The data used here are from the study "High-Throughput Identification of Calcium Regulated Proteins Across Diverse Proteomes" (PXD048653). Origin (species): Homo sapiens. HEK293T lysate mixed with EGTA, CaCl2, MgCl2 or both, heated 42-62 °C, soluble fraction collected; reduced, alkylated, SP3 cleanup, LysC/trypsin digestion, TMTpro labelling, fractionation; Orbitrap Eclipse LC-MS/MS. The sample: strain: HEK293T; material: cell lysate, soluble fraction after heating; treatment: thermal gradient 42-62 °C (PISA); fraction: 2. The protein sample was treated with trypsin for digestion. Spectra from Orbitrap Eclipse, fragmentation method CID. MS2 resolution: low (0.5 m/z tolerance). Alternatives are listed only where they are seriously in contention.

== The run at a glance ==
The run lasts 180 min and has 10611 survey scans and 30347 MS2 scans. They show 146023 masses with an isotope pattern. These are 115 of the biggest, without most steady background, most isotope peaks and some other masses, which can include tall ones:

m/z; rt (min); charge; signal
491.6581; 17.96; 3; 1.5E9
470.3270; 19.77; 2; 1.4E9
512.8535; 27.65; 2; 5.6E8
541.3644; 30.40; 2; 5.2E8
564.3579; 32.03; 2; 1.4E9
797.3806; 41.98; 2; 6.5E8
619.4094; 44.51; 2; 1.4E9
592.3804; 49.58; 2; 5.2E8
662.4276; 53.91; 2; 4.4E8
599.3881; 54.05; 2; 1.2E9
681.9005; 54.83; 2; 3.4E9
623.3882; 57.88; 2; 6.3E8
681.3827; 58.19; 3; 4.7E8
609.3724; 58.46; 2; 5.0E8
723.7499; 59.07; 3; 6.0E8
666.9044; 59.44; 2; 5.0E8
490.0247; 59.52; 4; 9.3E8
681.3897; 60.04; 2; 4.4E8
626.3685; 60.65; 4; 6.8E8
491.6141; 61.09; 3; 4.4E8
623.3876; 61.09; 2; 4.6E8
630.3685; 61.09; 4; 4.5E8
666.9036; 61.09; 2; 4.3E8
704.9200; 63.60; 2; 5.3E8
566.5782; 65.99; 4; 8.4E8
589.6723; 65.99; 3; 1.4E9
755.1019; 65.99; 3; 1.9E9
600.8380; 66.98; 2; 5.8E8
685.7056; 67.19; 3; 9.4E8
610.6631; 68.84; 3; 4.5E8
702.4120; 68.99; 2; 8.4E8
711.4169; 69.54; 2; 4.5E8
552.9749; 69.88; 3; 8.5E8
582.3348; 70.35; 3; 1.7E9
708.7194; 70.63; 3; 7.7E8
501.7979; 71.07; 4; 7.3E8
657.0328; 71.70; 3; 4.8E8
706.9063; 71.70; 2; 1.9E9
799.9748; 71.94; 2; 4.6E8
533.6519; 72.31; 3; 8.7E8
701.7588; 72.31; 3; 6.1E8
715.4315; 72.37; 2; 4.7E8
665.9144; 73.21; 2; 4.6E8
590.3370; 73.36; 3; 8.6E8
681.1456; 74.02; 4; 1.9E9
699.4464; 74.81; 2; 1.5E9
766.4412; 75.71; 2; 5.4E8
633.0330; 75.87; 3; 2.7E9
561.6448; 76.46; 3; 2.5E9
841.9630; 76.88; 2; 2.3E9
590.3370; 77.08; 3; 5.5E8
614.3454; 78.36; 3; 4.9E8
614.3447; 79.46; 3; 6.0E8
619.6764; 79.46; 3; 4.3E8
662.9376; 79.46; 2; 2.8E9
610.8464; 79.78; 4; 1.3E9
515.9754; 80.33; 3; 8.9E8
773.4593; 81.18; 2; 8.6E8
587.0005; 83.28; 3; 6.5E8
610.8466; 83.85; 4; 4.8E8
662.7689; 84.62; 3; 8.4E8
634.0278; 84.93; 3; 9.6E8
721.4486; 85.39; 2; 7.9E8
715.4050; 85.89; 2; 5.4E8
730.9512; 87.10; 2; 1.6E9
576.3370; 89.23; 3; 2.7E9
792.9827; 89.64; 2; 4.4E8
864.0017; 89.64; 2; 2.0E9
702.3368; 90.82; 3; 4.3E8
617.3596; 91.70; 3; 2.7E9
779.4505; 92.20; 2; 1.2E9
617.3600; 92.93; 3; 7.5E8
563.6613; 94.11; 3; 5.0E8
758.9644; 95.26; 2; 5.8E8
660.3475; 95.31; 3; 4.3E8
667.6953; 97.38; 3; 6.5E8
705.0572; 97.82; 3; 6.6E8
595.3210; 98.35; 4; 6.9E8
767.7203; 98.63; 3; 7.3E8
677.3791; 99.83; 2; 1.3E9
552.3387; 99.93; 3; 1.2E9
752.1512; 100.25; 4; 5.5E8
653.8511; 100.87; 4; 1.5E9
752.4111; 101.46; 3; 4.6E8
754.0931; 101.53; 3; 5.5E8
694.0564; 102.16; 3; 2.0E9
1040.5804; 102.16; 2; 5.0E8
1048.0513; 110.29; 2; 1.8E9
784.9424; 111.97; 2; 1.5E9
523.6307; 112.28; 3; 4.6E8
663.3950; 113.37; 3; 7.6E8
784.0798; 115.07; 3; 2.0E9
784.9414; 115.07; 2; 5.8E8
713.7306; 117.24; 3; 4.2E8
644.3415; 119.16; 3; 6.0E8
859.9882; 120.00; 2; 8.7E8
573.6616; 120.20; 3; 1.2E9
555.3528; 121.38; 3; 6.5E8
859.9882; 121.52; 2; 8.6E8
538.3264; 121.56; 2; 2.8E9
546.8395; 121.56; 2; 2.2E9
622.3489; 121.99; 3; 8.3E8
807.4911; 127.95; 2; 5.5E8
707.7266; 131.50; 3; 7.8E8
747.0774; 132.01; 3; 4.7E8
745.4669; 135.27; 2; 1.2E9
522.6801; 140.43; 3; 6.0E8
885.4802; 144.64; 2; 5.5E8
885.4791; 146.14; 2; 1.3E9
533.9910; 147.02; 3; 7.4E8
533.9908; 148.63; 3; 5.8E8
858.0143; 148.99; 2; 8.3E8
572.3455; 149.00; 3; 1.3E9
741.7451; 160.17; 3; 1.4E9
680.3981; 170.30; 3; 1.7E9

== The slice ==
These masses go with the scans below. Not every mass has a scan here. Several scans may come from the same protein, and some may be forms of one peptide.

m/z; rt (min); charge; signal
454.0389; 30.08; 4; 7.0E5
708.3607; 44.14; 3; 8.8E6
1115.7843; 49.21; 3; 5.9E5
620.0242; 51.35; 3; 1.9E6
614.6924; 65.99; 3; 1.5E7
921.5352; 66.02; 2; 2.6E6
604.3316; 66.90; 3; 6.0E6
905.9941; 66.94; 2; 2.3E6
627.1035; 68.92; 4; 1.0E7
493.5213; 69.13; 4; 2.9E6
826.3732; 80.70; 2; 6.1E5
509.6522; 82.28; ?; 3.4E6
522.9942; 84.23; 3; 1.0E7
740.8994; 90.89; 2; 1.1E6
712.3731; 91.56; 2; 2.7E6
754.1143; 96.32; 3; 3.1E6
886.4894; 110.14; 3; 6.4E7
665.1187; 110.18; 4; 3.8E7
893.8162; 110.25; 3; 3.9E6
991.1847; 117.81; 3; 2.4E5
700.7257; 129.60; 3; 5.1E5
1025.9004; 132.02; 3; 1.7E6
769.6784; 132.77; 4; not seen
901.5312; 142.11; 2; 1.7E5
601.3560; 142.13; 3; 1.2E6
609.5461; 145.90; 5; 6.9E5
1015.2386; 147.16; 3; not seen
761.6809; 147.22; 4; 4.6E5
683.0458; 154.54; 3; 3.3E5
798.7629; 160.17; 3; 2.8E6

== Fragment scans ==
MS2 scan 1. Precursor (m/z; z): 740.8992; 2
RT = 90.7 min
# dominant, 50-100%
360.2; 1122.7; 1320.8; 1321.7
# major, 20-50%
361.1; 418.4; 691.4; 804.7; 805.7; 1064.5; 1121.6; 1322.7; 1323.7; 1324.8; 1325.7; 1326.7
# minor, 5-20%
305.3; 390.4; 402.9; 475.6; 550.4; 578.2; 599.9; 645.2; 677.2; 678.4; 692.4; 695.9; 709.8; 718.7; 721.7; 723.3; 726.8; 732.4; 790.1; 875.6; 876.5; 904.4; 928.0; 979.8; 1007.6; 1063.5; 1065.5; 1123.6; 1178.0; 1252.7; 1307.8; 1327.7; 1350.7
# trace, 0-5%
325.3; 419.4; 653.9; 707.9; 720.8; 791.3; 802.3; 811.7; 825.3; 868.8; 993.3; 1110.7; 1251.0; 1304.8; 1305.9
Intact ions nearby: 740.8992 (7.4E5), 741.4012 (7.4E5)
Fragment annotation:
y4 360.2
y7 +AMD 677.2
y10 +C(+57.02)IL 1063.5
b1 +(+304.21)-I 418.4
b2 +C(+57.02) 578.2
b3 +I 691.4
b4 +L 804.7
b5 +A 875.6
b7 +MD 1121.6
a1 390.4
a2 550.4
b1 isotope 419.4
y7 isotope 678.4
b3 isotope 692.4
ID: (+304.21)-IC(+57.02)ILAMDGAGR (prob. 99%)

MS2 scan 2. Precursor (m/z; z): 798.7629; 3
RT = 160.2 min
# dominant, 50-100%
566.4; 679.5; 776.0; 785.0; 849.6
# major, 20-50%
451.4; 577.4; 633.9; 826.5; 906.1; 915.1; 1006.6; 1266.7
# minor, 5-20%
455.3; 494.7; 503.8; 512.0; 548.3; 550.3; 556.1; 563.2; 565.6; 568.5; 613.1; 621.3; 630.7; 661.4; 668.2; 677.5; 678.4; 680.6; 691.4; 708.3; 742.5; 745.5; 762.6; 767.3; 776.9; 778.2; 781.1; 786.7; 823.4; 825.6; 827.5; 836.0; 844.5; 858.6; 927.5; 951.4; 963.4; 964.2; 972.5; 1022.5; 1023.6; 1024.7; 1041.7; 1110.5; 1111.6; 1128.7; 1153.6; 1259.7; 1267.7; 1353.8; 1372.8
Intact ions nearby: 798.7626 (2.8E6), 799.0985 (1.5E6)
Fragment annotation:
y1 +K(+304.21) 451.4
y2 +D 566.4
y3 +L 679.5
y4 +F 826.5
y5 +T 927.5
y6 +N 1041.7
y7 +S 1128.7
y8(2+) +I 621.3
b3 +(+304.21)-SGN 563.2
b4 +Q 691.4
b7 +VSE 1006.6
b8 +F 1153.6
b8(2+) 577.4
b9 +I 1266.7
b9(2+) 633.9
b10 +S 1353.8
b10(2+) 677.5
b12(2+) +NT 785.0
b13(2+) +F 858.6
b14(2+) +L 915.1
b15(2+) +D 972.5
y2-18 548.3
y7-17 1111.6
b8-18(2+) 568.5
b12-18(2+) 776.0
b13-18(2+) 849.6
b14-18(2+) 906.1
y3 isotope 680.6
y4 isotope 827.5
b9 isotope 1267.7
ID: (+304.21)-SGNQVSEFISNTFLDK(+304.21) (prob. 99%)

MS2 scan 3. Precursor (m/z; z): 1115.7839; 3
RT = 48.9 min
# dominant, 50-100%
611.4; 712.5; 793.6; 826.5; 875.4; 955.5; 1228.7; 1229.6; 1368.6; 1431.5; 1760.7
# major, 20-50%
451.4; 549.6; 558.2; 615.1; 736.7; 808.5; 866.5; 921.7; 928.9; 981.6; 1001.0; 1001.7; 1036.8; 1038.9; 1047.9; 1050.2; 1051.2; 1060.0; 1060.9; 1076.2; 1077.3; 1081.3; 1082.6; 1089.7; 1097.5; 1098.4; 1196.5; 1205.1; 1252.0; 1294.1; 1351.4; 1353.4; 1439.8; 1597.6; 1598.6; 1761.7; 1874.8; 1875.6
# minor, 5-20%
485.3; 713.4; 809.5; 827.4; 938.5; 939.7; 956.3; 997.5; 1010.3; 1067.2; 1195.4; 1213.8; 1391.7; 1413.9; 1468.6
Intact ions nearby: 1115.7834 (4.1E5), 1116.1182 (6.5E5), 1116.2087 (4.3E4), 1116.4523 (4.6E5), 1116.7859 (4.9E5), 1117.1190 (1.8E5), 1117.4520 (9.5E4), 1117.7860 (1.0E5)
Fragment annotation:
y1 +K(+304.21) 451.4
y2 +C(+57.02) 611.4
y3 +T 712.5
y4 +N 826.5
y5 +E 955.5
y6(2+) +C(+57.02) 558.2
y7 +I 1228.7
y7(2+) 615.1
y10(2+) +SGV 736.7
y11(2+) +N 793.6
y15(2+) 1047.9
y16(2+) +G 1076.2
y18(2+) +C(+57.02)D 1213.8
y20(2+) +DC(+57.02) 1351.4
y21(2+) +C(+57.02) 1431.5
b5 485.3
b10 1195.4
b12 +GT 1353.4
b13 +D 1468.6
b14 +E 1597.6
b15 +Y 1760.7
b16 +N 1874.8
b17(2+) +S 981.6
b18(2+) +G 1010.3
y4-18 808.5
y16-18(2+) 1067.2
b16-18(2+) 928.9
b18-18(2+) 1001.0
y3 isotope 713.4
y4 isotope 827.4
y5 isotope 956.3
y7 isotope 1229.6
b14 isotope 1598.6
b15 isotope 1761.7
b16 isotope 1875.6
ID: VNDGVC(+57.02)DC(+57.02)C(+57.02)DGTDEYNSGVIC(+57.02)ENTC(+57.02)K(+304.21) (prob. 99%)

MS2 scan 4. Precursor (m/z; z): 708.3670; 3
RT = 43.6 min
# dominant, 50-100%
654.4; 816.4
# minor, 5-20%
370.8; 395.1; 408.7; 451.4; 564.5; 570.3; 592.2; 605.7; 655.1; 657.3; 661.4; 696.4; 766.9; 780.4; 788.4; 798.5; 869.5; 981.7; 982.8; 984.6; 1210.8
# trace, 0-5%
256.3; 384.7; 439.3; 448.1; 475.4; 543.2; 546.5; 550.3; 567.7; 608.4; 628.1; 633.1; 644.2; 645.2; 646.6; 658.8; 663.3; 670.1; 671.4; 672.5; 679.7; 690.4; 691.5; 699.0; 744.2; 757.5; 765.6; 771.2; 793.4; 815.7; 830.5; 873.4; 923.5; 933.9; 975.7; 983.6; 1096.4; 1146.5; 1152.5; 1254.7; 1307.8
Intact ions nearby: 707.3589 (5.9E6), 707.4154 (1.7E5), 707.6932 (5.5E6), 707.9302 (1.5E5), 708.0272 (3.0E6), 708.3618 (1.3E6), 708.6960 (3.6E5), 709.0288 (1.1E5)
Fragment annotation:
y1 +K(+304.21) 451.4
y4 +SW(+31.99)L 869.5
y5 +D 984.6
y7 +PE 1210.8
y8 +P 1307.8
y8(2+) 654.4
b5 816.4
b5(2+) 408.7
b8(2+) +PPE 570.3
b9 +D 1254.7
b9(2+) 628.1
b10(2+) +S 671.4
b11(2+) +W(+31.99) 780.4
y3-17 765.6
b4-18 661.4
b5-18 798.5
a5 788.4
ID: (+304.21)-GTESHPPEDSW(+31.99)LK(+304.21) (prob. 90%)

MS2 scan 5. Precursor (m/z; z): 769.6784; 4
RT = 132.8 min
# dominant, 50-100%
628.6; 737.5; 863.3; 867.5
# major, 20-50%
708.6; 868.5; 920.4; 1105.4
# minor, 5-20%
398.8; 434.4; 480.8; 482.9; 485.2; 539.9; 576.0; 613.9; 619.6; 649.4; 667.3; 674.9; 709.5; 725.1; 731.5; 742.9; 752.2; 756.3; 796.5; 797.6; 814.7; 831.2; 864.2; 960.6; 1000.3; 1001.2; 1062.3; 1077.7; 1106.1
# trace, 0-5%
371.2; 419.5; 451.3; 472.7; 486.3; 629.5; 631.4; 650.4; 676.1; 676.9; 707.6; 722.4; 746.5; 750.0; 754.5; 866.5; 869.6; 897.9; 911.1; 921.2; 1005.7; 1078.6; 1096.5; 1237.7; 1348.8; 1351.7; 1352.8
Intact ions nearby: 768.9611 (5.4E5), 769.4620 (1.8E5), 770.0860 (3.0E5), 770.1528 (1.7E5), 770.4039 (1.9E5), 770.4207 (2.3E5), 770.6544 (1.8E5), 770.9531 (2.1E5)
Fragment annotation:
y1 +K(+304.21) 451.3
y5(2+) 628.6
y6(2+) +C(+57.02) 708.6
y9(2+) +PVL 863.3
y9(3+) 576.0
y10(2+) +N 920.4
y10(3+) 613.9
y11(2+) +C(+57.02) 1000.3
y13(2+) +PI 1105.4
y13(3+) 737.5
b4 649.4
b5 +F 796.5
b6 +A 867.5
b7(2+) +P 482.9
b8 +I 1077.7
b9 +C(+57.02) 1237.7
b10 +N 1351.7
b11(2+) +P 725.1
b13(2+) +VL 831.2
b4-18 631.4
y1-17 or b6(2+) 434.4
y11(3+) or b10-18(2+) 667.3
b4 isotope 650.4
b5 isotope 797.6
b6 isotope 868.5
b8 isotope 1078.6
b10 isotope 1352.8
ID: (+304.21)-SVSAFAPIC(+57.02)NPVLC(+57.02)PW(+31.99)GK(+304.21)K(+304.21) (prob. 85%); anything else (prob. 15%)

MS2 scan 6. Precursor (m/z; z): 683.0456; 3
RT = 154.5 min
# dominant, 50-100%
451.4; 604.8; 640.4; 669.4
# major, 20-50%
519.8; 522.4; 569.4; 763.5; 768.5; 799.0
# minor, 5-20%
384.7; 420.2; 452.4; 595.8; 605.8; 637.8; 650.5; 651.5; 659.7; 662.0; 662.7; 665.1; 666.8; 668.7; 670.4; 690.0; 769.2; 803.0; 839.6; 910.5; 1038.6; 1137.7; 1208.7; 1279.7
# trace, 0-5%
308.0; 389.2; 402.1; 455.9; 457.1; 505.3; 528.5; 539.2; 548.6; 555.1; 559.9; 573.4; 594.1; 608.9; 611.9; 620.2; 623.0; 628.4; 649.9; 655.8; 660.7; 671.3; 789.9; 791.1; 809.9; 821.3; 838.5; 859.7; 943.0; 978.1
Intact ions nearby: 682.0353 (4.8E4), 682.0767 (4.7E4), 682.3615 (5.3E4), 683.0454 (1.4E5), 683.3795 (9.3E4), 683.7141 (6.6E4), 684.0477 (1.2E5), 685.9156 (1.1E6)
Fragment annotation:
y1 +K(+304.21) 451.4
y2 +A 522.4
y3 +M(+15.99) 669.4
y4 +V 768.5
y5 +A 839.6
y6 +A 910.5
y6(2+) 455.9
b4 838.5
b6 +EA 1038.6
b6(2+) 519.8
b7 +V 1137.7
b7(2+) 569.4
b8 +A 1208.7
b8(2+) 604.8
b9 +A 1279.7
b9(2+) 640.4
b10(2+) +V 690.0
b11(2+) +M(+15.99) 763.5
y3-18 651.5
a3 650.5
y3 isotope 670.4
ID: (+304.21)-M(+15.99)LLC(+57.02)EAVAAVM(+15.99)AK(+304.21) (prob. 99%)

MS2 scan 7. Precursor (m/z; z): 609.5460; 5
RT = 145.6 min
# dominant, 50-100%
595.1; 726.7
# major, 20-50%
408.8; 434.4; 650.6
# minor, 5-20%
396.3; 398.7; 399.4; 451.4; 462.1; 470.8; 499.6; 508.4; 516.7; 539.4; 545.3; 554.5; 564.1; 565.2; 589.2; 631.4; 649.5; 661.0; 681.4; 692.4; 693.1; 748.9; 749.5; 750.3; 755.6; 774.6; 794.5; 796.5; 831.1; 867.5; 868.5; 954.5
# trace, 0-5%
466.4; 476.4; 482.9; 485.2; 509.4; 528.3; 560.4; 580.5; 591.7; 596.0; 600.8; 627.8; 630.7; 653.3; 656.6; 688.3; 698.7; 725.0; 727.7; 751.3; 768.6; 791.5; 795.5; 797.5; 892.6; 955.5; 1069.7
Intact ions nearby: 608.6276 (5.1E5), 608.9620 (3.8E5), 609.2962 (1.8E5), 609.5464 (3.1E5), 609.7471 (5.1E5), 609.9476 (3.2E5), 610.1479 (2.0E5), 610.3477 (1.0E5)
Relative to scan 5, this peptide measures about 31.99 Da lighter. Shared peaks include scan 5's b4, b5, b6 and y1. Moved by the same mass, divided by the ion's charge: scan 5's y6(2+) to 692.4, y13(3+) to 726.7.
Fragment annotation:
y1 +K(+304.21) 451.4
y3(2+) +GK(+304.21) 470.8
y6(2+) +C(+57.02)PW 692.4
y7(2+) +L 748.9
y13(3+) 726.7
b4 649.5
b5 +F 796.5
b5(2+) 398.7
b6 +A 867.5
b3-18 560.4
b6(2+) or y1-17 434.4
b5 isotope 797.5
b6 isotope 868.5
ID: (+304.21)-SVSAFAPIC(+57.02)NPVLC(+57.02)PWGK(+304.21)K(+304.21) (prob. 99%)

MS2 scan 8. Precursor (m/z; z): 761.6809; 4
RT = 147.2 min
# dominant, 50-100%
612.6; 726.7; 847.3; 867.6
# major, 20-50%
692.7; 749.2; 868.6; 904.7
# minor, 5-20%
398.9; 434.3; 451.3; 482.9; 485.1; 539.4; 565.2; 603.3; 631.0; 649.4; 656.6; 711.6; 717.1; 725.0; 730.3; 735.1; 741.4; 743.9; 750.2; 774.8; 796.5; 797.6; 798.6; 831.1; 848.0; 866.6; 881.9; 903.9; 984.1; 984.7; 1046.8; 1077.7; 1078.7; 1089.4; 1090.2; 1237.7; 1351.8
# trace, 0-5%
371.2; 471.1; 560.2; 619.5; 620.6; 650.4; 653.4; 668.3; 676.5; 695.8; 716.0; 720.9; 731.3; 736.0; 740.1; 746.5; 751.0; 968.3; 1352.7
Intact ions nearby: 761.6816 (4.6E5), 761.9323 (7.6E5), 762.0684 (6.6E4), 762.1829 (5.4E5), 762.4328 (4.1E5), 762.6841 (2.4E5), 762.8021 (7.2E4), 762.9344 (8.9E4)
The same neutral mass as scan 7, at another charge, but 2 min later. Recurring here: that scan's b5, b5(2+), b6, y1, y3(2+), y6(2+), y7(2+) and y13(3+).
Fragment annotation:
y1 +K(+304.21) 451.3
y3(2+) +GK(+304.21) 471.1
y5(2+) +PW 612.6
y6(2+) +C(+57.02) 692.7
y7(2+) +L 749.2
y8(2+) +V 798.6
y9(2+) +P 847.3
y9(3+) 565.2
y10(2+) +N 903.9
y10(3+) 603.3
y11(2+) +C(+57.02) 984.1
y11(3+) 656.6
y13(2+) +PI 1089.4
y13(3+) 726.7
b4 649.4
b5 +F 796.5
b5(2+) 398.9
b6 +A 867.6
b7(2+) +P 482.9
b8 +I 1077.7
b9 +C(+57.02) 1237.7
b9(2+) 619.5
b10 +N 1351.8
b10(2+) 676.5
b11(2+) +P 725.0
b12(2+) +V 774.8
b13(2+) +L 831.1
y2-17 866.6
b11-18(2+) 716.0
y1-17 or b6(2+) 434.3
b4 isotope 650.4
b5 isotope 797.6
b6 isotope 868.6
b8 isotope 1078.7
b10 isotope 1352.7
ID: (+304.21)-SVSAFAPIC(+57.02)NPVLC(+57.02)PWGK(+304.21)K(+304.21) (prob. 99%)

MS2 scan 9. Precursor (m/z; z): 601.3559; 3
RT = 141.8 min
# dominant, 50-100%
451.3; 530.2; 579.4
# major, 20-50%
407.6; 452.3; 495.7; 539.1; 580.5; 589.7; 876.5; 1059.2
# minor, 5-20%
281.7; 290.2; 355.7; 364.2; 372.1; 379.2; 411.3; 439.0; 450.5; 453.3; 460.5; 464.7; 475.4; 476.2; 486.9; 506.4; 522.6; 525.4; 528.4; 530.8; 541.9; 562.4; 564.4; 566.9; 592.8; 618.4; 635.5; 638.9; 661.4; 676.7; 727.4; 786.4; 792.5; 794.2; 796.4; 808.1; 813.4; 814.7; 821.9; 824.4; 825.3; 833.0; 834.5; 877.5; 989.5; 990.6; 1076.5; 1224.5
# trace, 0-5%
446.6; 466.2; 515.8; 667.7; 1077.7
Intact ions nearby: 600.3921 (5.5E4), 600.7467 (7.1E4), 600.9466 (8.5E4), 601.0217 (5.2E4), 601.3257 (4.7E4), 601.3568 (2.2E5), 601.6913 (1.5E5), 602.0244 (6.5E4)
Fragment annotation:
y1 +K(+304.21) 451.3
y2 +Q 579.4
y2(2+) 290.2
y4 +SF 813.4
y6(2+) +EL 528.4
y7(2+) +E 592.8
b3 +(+304.21)-SLL 618.4
b5 +EE 876.5
b5(2+) 439.0
b6 +L 989.5
b6(2+) 495.7
b7 +S 1076.5
b7(2+) 539.1
b9(2+) +FQ 676.7
y2-17 562.4
y4-17 796.4
b7-18(2+) 530.2
y1 isotope 452.3
y2 isotope 580.5
b5 isotope 877.5
b7 isotope 1077.7
ID: (+304.21)-SLLEELSFQK(+304.21) (prob. 99%)

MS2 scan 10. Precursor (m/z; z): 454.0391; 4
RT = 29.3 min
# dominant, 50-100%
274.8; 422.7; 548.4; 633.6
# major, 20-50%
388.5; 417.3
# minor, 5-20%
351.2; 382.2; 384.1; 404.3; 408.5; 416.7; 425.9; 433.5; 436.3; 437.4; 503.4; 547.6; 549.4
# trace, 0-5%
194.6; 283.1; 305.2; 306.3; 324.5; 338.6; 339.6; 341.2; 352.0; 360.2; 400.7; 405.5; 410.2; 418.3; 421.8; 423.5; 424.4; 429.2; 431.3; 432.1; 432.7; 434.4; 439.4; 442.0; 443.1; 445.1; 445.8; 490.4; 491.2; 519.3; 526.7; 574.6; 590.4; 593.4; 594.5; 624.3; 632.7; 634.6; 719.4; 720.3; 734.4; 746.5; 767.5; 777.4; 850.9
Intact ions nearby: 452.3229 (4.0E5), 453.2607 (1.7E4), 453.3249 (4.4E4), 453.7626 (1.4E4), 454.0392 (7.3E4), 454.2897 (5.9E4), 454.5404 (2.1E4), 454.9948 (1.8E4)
Fragment annotation:
y2 +PK(+304.21) 548.4
y2(2+) 274.8
b1 +(+304.21)-V 404.3
b2 +V 503.4
b4 +SE 719.4
b6(2+) +GG 417.3
b7(2+) +K(+304.21) 633.6
b4-18(2+) 351.2
b6-18(2+) 408.5
y2 isotope 549.4
b4 isotope 720.3
ID: (+304.21)-VVSEGGK(+304.21)PK(+304.21) (prob. 99%)

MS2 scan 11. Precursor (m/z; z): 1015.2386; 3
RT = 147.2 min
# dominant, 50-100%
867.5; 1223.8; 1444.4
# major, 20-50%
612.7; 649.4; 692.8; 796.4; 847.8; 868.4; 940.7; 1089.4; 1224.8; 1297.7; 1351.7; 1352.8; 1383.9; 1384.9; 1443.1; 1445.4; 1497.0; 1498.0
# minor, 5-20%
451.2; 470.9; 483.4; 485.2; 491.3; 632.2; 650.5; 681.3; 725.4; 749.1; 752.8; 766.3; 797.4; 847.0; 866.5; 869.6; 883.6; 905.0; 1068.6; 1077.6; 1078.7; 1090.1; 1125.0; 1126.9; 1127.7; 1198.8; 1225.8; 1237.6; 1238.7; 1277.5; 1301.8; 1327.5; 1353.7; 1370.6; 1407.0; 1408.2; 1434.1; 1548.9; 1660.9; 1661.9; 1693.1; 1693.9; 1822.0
Same neutral mass as scan 7, at another charge, but 2 min later. The peaks in common include scan 7's b4, b5, b6, y3(2+) and y7(2+).
Fragment annotation:
y2 +K(+304.21)K(+304.21) 883.6
y3 +G 940.7
y3(2+) 470.9
y4 +W 1126.9
y5 +P 1223.8
y5(2+) 612.7
y6 +C(+57.02) 1383.9
y7 +L 1497.0
y7(2+) 749.1
y9 +PV 1693.1
y9(2+) 847.0
y13(2+) 1089.4
y14(2+) +A 1125.0
y17(2+) +SAF 1277.5
b2 +(+304.21)-SV 491.3
b4 +SA 649.4
b5 +F 796.4
b6 +A 867.5
b8 +PI 1077.6
b9 +C(+57.02) 1237.6
b10 +N 1351.7
b13 +PVL 1660.9
b18(2+) 1297.7
b4 isotope 650.5
b5 isotope 797.4
b6 isotope 868.4
b8 isotope 1078.7
y5 isotope 1224.8
y6 isotope 1384.9
y7 isotope 1498.0
b13 isotope 1661.9
ID: (+304.21)-SVSAFAPIC(+57.02)NPVLC(+57.02)PWGK(+304.21)K(+304.21) (prob. 99%)

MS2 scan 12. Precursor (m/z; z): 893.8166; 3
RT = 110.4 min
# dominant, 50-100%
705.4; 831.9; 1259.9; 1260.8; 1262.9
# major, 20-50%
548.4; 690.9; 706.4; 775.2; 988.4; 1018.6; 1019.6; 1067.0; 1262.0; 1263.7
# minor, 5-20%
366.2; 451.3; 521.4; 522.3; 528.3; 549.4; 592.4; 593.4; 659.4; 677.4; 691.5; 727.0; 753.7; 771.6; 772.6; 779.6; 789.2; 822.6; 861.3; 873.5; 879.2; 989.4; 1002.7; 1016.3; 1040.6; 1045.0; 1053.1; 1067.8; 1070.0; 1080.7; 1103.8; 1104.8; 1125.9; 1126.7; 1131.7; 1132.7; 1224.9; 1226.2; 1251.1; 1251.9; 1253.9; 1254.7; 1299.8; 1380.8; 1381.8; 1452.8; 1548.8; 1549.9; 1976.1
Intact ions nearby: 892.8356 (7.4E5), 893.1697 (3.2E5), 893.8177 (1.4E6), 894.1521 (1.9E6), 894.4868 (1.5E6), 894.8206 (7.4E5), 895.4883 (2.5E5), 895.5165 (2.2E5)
Fragment annotation: none made
ID: unidentified

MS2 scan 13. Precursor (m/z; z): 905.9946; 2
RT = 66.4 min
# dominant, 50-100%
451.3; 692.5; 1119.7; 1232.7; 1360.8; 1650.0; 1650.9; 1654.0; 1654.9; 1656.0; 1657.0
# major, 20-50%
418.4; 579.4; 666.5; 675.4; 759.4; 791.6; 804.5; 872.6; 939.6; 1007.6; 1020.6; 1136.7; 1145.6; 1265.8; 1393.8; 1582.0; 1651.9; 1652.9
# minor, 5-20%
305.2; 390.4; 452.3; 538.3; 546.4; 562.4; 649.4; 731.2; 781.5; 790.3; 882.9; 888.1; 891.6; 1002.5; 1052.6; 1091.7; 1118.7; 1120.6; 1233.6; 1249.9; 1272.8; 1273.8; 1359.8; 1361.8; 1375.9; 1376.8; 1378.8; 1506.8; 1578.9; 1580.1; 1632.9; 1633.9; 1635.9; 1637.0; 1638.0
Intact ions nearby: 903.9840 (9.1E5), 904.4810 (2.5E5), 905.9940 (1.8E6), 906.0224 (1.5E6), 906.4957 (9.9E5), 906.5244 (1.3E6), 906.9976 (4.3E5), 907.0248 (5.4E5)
Fragment annotation:
y1 +K(+304.21) 451.3
y2 +S 538.3
y3 +Q 666.5
y4 +D 781.5
y6 +GT 939.6
y7 +L 1052.6
y9 +GY 1272.8
y10 +S 1359.8
b1 +(+304.21)-F 452.3
b4 +SGY 759.4
b5 +L 872.6
b8 +GTD 1145.6
b10 +QS 1360.8
y3-17 649.4
b10 isotope 1361.8
ID: (+304.21)-FSGYLGTDQSK(+304.21) (prob. 90%)

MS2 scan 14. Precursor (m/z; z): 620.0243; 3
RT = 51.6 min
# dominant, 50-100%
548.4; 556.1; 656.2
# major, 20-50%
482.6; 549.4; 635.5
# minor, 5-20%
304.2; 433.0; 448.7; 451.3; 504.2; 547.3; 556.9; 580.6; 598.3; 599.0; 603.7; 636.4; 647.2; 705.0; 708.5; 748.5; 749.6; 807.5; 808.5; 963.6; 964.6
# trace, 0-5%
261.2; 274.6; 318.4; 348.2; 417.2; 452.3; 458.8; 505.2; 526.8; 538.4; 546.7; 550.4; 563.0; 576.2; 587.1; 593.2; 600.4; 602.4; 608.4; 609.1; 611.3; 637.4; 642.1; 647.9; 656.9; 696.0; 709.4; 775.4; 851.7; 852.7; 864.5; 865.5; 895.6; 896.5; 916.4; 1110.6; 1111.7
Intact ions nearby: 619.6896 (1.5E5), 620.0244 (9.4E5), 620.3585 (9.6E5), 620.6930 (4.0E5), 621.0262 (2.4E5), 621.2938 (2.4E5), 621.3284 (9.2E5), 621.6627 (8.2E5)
Fragment annotation:
y1 +K(+304.21) 451.3
y2 +P 548.4
y3 +S 635.5
y4 +I 748.5
y5 +M(+15.99) 895.6
b5 708.5
b6 +V 807.5
b7 +G 864.5
b7(2+) 433.0
b8 +V 963.6
b8(2+) 482.6
b9 +M(+15.99) 1110.6
b9(2+) 556.1
b11(2+) +IS 656.2
b10-18(2+) 603.7
y1 isotope 452.3
y2 isotope 549.4
y3 isotope 636.4
b5 isotope 709.4
b7 isotope 865.5
ID: (+304.21)-SGSTAVGVM(+15.99)ISPK(+304.21) (prob. 99%)

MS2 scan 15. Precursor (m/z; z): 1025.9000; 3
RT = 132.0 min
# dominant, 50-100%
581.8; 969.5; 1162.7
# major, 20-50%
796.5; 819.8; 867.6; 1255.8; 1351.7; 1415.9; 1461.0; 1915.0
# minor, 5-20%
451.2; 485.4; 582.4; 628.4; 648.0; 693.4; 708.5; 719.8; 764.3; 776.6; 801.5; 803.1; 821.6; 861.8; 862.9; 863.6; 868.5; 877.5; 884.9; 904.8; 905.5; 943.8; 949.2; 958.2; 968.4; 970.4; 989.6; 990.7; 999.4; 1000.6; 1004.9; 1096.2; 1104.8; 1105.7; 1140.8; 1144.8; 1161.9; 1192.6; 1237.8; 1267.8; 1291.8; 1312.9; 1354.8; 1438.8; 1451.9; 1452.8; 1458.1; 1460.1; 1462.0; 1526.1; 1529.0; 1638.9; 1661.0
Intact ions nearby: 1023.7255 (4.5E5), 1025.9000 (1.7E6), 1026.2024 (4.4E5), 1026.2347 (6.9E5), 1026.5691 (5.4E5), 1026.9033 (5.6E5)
Fragment annotation:
y5 1255.8
y5(2+) 628.4
y6 +C(+57.02) 1415.9
y6(2+) 708.5
y7 +L 1529.0
y14(2+) 1140.8
b5 796.5
b6 +A 867.6
b10 1351.7
b13 +PVL 1661.0
b9 or y5-18 1237.8
b6 isotope 868.5
ID: (+304.21)-SVSAFAPIC(+57.02)NPVLC(+57.02)PW(+31.99)GK(+304.21)K(+304.21) (prob. 40%); anything else (prob. 60%)

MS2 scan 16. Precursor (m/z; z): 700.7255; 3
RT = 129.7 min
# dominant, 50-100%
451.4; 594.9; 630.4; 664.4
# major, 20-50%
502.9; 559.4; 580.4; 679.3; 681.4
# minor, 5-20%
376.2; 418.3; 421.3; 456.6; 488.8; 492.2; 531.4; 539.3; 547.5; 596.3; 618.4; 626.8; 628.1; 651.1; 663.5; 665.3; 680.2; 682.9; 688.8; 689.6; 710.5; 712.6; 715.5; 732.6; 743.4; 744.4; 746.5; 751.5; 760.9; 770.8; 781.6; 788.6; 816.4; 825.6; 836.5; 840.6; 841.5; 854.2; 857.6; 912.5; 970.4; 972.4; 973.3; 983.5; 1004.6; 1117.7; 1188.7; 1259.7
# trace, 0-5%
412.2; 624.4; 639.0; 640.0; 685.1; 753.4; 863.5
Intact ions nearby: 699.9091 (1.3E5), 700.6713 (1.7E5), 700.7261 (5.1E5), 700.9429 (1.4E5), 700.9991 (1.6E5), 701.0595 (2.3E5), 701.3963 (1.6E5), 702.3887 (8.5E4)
Fragment annotation:
y1 +K(+304.21) 451.4
y2 +E 580.4
y3 +T 681.4
y4 +C(+57.02) 841.5
y4(2+) 421.3
y5 +A 912.5
y6 +A 983.5
y6(2+) 492.2
y9(2+) +NFI 679.3
b1 +(+304.21)-L 418.3
b2 +L 531.4
b4 +PD 743.4
b5 +N 857.6
b6 +F 1004.6
b6(2+) 502.9
b7 +I 1117.7
b7(2+) 559.4
b8 +A 1188.7
b8(2+) 594.9
b9 +A 1259.7
b9(2+) 630.4
b10(2+) +C(+57.02) 710.5
b11(2+) +T 760.9
b12(2+) +E 825.6
y3-18 663.5
y3-17 664.4
b5-17 840.6
b12-18(2+) 816.4
a4 715.5
y3-17 isotope 665.3
b4 isotope 744.4
ID: (+304.21)-LLPDNFIAAC(+57.02)TEK(+304.21) (prob. 99%)

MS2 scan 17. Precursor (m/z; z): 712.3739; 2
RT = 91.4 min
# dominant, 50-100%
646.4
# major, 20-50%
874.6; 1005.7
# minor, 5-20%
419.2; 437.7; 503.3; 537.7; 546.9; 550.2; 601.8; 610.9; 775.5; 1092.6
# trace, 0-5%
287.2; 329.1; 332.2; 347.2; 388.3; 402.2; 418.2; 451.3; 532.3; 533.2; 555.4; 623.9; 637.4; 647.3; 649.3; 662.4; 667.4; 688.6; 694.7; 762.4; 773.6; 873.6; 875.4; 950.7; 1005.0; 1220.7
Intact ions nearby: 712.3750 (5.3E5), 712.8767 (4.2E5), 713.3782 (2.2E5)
Fragment annotation: none made
ID: not identified

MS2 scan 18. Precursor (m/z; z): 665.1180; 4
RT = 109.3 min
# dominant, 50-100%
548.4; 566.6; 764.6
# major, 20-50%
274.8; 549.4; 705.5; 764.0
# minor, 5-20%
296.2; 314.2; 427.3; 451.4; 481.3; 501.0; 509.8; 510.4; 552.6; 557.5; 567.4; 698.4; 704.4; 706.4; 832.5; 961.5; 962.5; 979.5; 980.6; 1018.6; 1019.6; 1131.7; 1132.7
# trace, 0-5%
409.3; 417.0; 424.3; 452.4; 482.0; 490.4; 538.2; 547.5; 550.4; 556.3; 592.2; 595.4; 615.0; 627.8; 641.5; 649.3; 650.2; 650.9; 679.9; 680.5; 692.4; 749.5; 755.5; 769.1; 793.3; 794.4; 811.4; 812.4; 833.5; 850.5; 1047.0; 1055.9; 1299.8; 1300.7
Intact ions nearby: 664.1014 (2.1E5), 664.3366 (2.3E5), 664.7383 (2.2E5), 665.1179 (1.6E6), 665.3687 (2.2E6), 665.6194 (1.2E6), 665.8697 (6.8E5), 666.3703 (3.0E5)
Fragment annotation:
y1 +K(+304.21) 451.4
y2 +P 548.4
y2(2+) 274.8
y10(2+) 679.9
y12(2+) +PA 764.0
b3 +(+304.21)-SEA 592.2
b4 +L 705.5
b7 +PTD 1018.6
b8 +L 1131.7
b8(2+) 566.6
b10 +PA 1299.8
y1 isotope 452.4
y2 isotope 549.4
b4 isotope 706.4
b7 isotope 1019.6
b8 isotope 1132.7
b10 isotope 1300.7
ID: (+304.21)-SEALPTDLPAPSAPDLTEPK(+304.21) (prob. 90%)

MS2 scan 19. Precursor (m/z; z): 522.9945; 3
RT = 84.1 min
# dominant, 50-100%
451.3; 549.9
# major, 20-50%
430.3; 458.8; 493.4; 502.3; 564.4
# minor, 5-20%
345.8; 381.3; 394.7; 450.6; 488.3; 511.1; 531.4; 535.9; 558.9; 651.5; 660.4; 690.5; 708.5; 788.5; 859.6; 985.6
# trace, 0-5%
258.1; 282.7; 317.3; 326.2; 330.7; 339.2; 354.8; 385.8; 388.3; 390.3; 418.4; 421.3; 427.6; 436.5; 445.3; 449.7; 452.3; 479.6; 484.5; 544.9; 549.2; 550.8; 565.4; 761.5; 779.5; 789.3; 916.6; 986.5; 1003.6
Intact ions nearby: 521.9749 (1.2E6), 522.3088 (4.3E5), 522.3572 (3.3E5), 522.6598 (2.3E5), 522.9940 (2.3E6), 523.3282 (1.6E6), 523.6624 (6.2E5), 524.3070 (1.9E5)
Fragment annotation:
y1 +K(+304.21) 451.3
y2 +L 564.4
y3 +S 651.5
y4 +G 708.5
y5 +A 779.5
b1 +(+304.21)-L 418.4
b2 +L 531.4
b3 +E 660.4
b3(2+) 330.7
b4 +Q 788.5
b4(2+) 394.7
b5 +A 859.6
b5(2+) 430.3
b6 +G 916.6
b6(2+) 458.8
b7 +S 1003.6
b7(2+) 502.3
b8(2+) +L 558.9
y4-18 690.5
y4-18(2+) 345.8
y5-18 761.5
y5-18(2+) 381.3
y6-18(2+) 445.3
b5-18(2+) 421.3
b7-18 985.6
b7-18(2+) 493.4
b8-18(2+) 549.9
y1 isotope 452.3
y2 isotope 565.4
b4 isotope 789.3
b7-18 isotope 986.5
ID: (+304.21)-LLEQAGSLK(+304.21) (prob. 99%)

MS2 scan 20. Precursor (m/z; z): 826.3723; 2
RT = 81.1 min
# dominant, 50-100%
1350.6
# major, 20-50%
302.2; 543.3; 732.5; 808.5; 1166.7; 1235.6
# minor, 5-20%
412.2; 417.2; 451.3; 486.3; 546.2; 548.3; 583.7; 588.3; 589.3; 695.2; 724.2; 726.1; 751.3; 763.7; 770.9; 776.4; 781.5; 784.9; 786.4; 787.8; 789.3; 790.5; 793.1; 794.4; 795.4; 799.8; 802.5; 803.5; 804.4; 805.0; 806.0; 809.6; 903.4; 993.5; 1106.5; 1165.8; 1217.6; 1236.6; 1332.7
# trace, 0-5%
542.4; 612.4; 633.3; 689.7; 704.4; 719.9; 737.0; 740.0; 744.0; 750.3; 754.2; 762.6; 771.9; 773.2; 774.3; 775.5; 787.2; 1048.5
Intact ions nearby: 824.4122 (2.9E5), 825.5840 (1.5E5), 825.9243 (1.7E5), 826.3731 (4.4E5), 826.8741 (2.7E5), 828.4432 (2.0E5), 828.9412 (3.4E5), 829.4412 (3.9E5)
Fragment annotation:
y2 +PW 302.2
y3 +D 417.2
y4 +E 546.2
y6 +DL 774.3
b5 750.3
b8 +AGD 993.5
b9 +L 1106.5
b10 +E 1235.6
b11 +D 1350.6
b5-18 732.5
b6-18 803.5
b10-18 1217.6
b11-18 1332.7
b6-18 isotope 804.4
b10 isotope 1236.6
ID: (+304.21)-ESDGGAGDLEDPW (prob. 99%)

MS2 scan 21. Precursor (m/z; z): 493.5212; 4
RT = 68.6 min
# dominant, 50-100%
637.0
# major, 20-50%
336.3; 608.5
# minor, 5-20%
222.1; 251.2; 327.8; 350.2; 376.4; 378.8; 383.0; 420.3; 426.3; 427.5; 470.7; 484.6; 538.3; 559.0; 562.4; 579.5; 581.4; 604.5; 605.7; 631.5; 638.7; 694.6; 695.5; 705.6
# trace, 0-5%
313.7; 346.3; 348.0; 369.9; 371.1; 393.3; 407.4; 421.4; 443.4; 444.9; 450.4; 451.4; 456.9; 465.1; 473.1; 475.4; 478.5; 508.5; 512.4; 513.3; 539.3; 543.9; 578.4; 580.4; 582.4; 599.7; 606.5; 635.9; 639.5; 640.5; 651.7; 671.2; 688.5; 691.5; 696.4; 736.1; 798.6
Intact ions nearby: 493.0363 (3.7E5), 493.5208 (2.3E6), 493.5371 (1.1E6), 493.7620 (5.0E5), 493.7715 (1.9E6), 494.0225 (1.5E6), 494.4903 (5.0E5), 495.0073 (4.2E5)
Fragment annotation:
y11(2+) 608.5
y12(2+) +G 637.0
y13(2+) +H 705.6
y13(3+) 470.7
b1 +(+304.21)-A 376.4
b2 +W 562.4
b3(2+) +H 350.2
b4(2+) +G 378.8
b8(2+) 579.5
ID: (+304.21)-AWHGGC(+57.02)LALAELGRR (prob. 99%)

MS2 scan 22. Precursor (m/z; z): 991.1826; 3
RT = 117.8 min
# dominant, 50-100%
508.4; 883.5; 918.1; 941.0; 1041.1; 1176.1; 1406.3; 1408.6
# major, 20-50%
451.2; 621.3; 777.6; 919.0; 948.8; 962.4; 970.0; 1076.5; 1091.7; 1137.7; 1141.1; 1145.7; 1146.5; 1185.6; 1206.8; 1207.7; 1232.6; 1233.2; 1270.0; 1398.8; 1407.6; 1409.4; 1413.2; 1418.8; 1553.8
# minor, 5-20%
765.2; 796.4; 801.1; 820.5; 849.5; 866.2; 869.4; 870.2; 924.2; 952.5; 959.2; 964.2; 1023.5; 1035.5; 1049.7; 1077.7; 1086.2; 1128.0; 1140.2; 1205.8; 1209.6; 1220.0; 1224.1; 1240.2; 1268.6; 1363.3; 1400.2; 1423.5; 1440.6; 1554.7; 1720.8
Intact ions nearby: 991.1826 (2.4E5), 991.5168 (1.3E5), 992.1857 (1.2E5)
Fragment annotation:
y1 +K(+304.21) 451.2
y2 +G 508.4
y3 +L 621.3
y5 +QA 820.5
y7 +AA 962.4
y8 +E 1091.7
y9 +D 1206.8
y11 +PD 1418.8
y14(2+) +RFL 918.1
y19(2+) 1205.8
y20(2+) +E 1270.0
b7 1137.7
b9 +RF 1440.6
b10 +L 1553.8
b10(2+) 777.6
b12(2+) +PD 883.5
b13(2+) +D 941.0
b15(2+) +EA 1041.1
b16(2+) +A 1076.5
b18(2+) +QA 1176.1
b19(2+) +L 1232.6
y9 isotope 1207.7
b10 isotope 1554.7
ID: (+304.21)-QEQNFADRFLPDDEAAQALGK(+304.21) (prob. 99%)

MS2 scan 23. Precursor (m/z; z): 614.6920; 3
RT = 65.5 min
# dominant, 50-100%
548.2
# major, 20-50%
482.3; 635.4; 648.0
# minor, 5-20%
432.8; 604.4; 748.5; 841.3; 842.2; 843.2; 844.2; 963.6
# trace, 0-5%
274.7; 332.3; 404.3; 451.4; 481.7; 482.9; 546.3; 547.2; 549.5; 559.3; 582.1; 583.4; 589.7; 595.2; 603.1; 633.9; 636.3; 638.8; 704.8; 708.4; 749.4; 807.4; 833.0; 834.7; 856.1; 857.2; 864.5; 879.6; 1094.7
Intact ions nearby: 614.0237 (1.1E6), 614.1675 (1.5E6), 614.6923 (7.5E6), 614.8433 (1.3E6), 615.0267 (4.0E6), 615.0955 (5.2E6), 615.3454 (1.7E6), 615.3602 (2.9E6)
Relative to scan 14, the neutral mass is about 16.00 Da lighter. Recurring here: that scan's b6, b7, b7(2+), b8, b8(2+), y1, y3 and y4. Shifted by that mass, divided by the ion's charge: scan 14's b9 to 1094.7, b9(2+) to 548.2, b11(2+) to 648.0, y5 to 879.6.
Fragment annotation:
y1 +K(+304.21) 451.4
y3 +SP 635.4
y4 +I 748.5
y5 +M 879.6
b5 708.4
b6 +V 807.4
b7 +G 864.5
b7(2+) 432.8
b8 +V 963.6
b8(2+) 482.3
b9 +M 1094.7
b9(2+) 548.2
b10(2+) +I 604.4
b11(2+) +S 648.0
b11-18(2+) 638.8
y3 isotope 636.3
y4 isotope 749.4
ID: (+304.21)-SGSTAVGVMISPK(+304.21) (prob. 99%)

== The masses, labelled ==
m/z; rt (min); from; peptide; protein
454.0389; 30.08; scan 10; (+304.21)-VVSEGGK(+304.21)PK(+304.21); HSPA2 (or a close relative)
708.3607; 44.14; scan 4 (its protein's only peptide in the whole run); (+304.21)-GTESHPPEDSW(+31.99)LK(+304.21); TAB1 (rests on one peptide)
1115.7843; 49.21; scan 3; VNDGVC(+57.02)DC(+57.02)C(+57.02)DGTDEYNSGVIC(+57.02)ENTC(+57.02)K(+304.21); PRKCSH
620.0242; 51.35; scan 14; (+304.21)-SGSTAVGVM(+15.99)ISPK(+304.21); PPM1B (or a close relative)
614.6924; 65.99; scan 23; (+304.21)-SGSTAVGVMISPK(+304.21); PPM1B (or a close relative)
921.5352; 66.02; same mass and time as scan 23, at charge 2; (+304.21)-SGSTAVGVMISPK(+304.21); PPM1B (or a close relative)
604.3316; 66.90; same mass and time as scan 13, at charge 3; (+304.21)-FSGYLGTDQSK(+304.21); ESD
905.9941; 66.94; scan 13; (+304.21)-FSGYLGTDQSK(+304.21); ESD
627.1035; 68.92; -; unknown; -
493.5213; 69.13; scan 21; (+304.21)-AWHGGC(+57.02)LALAELGRR; TBCD
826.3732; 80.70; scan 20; (+304.21)-ESDGGAGDLEDPW; PPM1B
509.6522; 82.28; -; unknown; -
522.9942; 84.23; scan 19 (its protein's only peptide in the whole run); (+304.21)-LLEQAGSLK(+304.21); CRYL1 (rests on one peptide)
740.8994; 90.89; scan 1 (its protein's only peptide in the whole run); (+304.21)-IC(+57.02)ILAMDGAGR; IBTK (rests on one peptide)
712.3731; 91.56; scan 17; unknown; -
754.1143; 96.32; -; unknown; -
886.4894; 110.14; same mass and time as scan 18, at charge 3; (+304.21)-SEALPTDLPAPSAPDLTEPK(+304.21); PRKCSH
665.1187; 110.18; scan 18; (+304.21)-SEALPTDLPAPSAPDLTEPK(+304.21); PRKCSH
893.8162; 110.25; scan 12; unknown; -
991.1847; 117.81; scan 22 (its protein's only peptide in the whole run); (+304.21)-QEQNFADRFLPDDEAAQALGK(+304.21); CUL7 (rests on one peptide)
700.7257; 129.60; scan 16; (+304.21)-LLPDNFIAAC(+57.02)TEK(+304.21); ESD
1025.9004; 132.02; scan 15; (+304.21)-SVSAFAPIC(+57.02)NPVLC(+57.02)PW(+31.99)GK(+304.21)K(+304.21) (only a guess); ESD, if the peptide is right
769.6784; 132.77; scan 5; (+304.21)-SVSAFAPIC(+57.02)NPVLC(+57.02)PW(+31.99)GK(+304.21)K(+304.21); ESD
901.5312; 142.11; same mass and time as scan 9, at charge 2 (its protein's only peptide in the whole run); (+304.21)-SLLEELSFQK(+304.21); CNTRL (rests on one peptide)
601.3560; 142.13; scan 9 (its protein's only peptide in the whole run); (+304.21)-SLLEELSFQK(+304.21); CNTRL (rests on one peptide)
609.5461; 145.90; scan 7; (+304.21)-SVSAFAPIC(+57.02)NPVLC(+57.02)PWGK(+304.21)K(+304.21); ESD
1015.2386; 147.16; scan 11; (+304.21)-SVSAFAPIC(+57.02)NPVLC(+57.02)PWGK(+304.21)K(+304.21); ESD
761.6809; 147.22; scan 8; (+304.21)-SVSAFAPIC(+57.02)NPVLC(+57.02)PWGK(+304.21)K(+304.21); ESD
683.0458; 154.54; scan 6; (+304.21)-M(+15.99)LLC(+57.02)EAVAAVM(+15.99)AK(+304.21); RARS1
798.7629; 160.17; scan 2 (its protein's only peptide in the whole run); (+304.21)-SGNQVSEFISNTFLDK(+304.21); PDE4D (rests on one peptide)

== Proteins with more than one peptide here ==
- Scans 3 and 18: 2 peptides of Glucosidase 2 subunit beta (PRKCSH, P14314). These scans cover residues 92-117 and 282-301 of its 528 residues.
- Scans 5, 7, 8, 11, 13 and 16: 3 peptides of S-formylglutathione hydrolase (ESD, P10768). These scans cover residues 168-186, 188-198 and 234-246 of its 282 residues. Scan 15 may belong here too.
- Scans 14, 20 and 23: 2 peptides of Isoform Beta-2 of Protein phosphatase 1B (PPM1B, O75688-2). These scans cover residues 130-142 and 375-387 of its 387 residues. 1 of the peptides could also come from a close relative.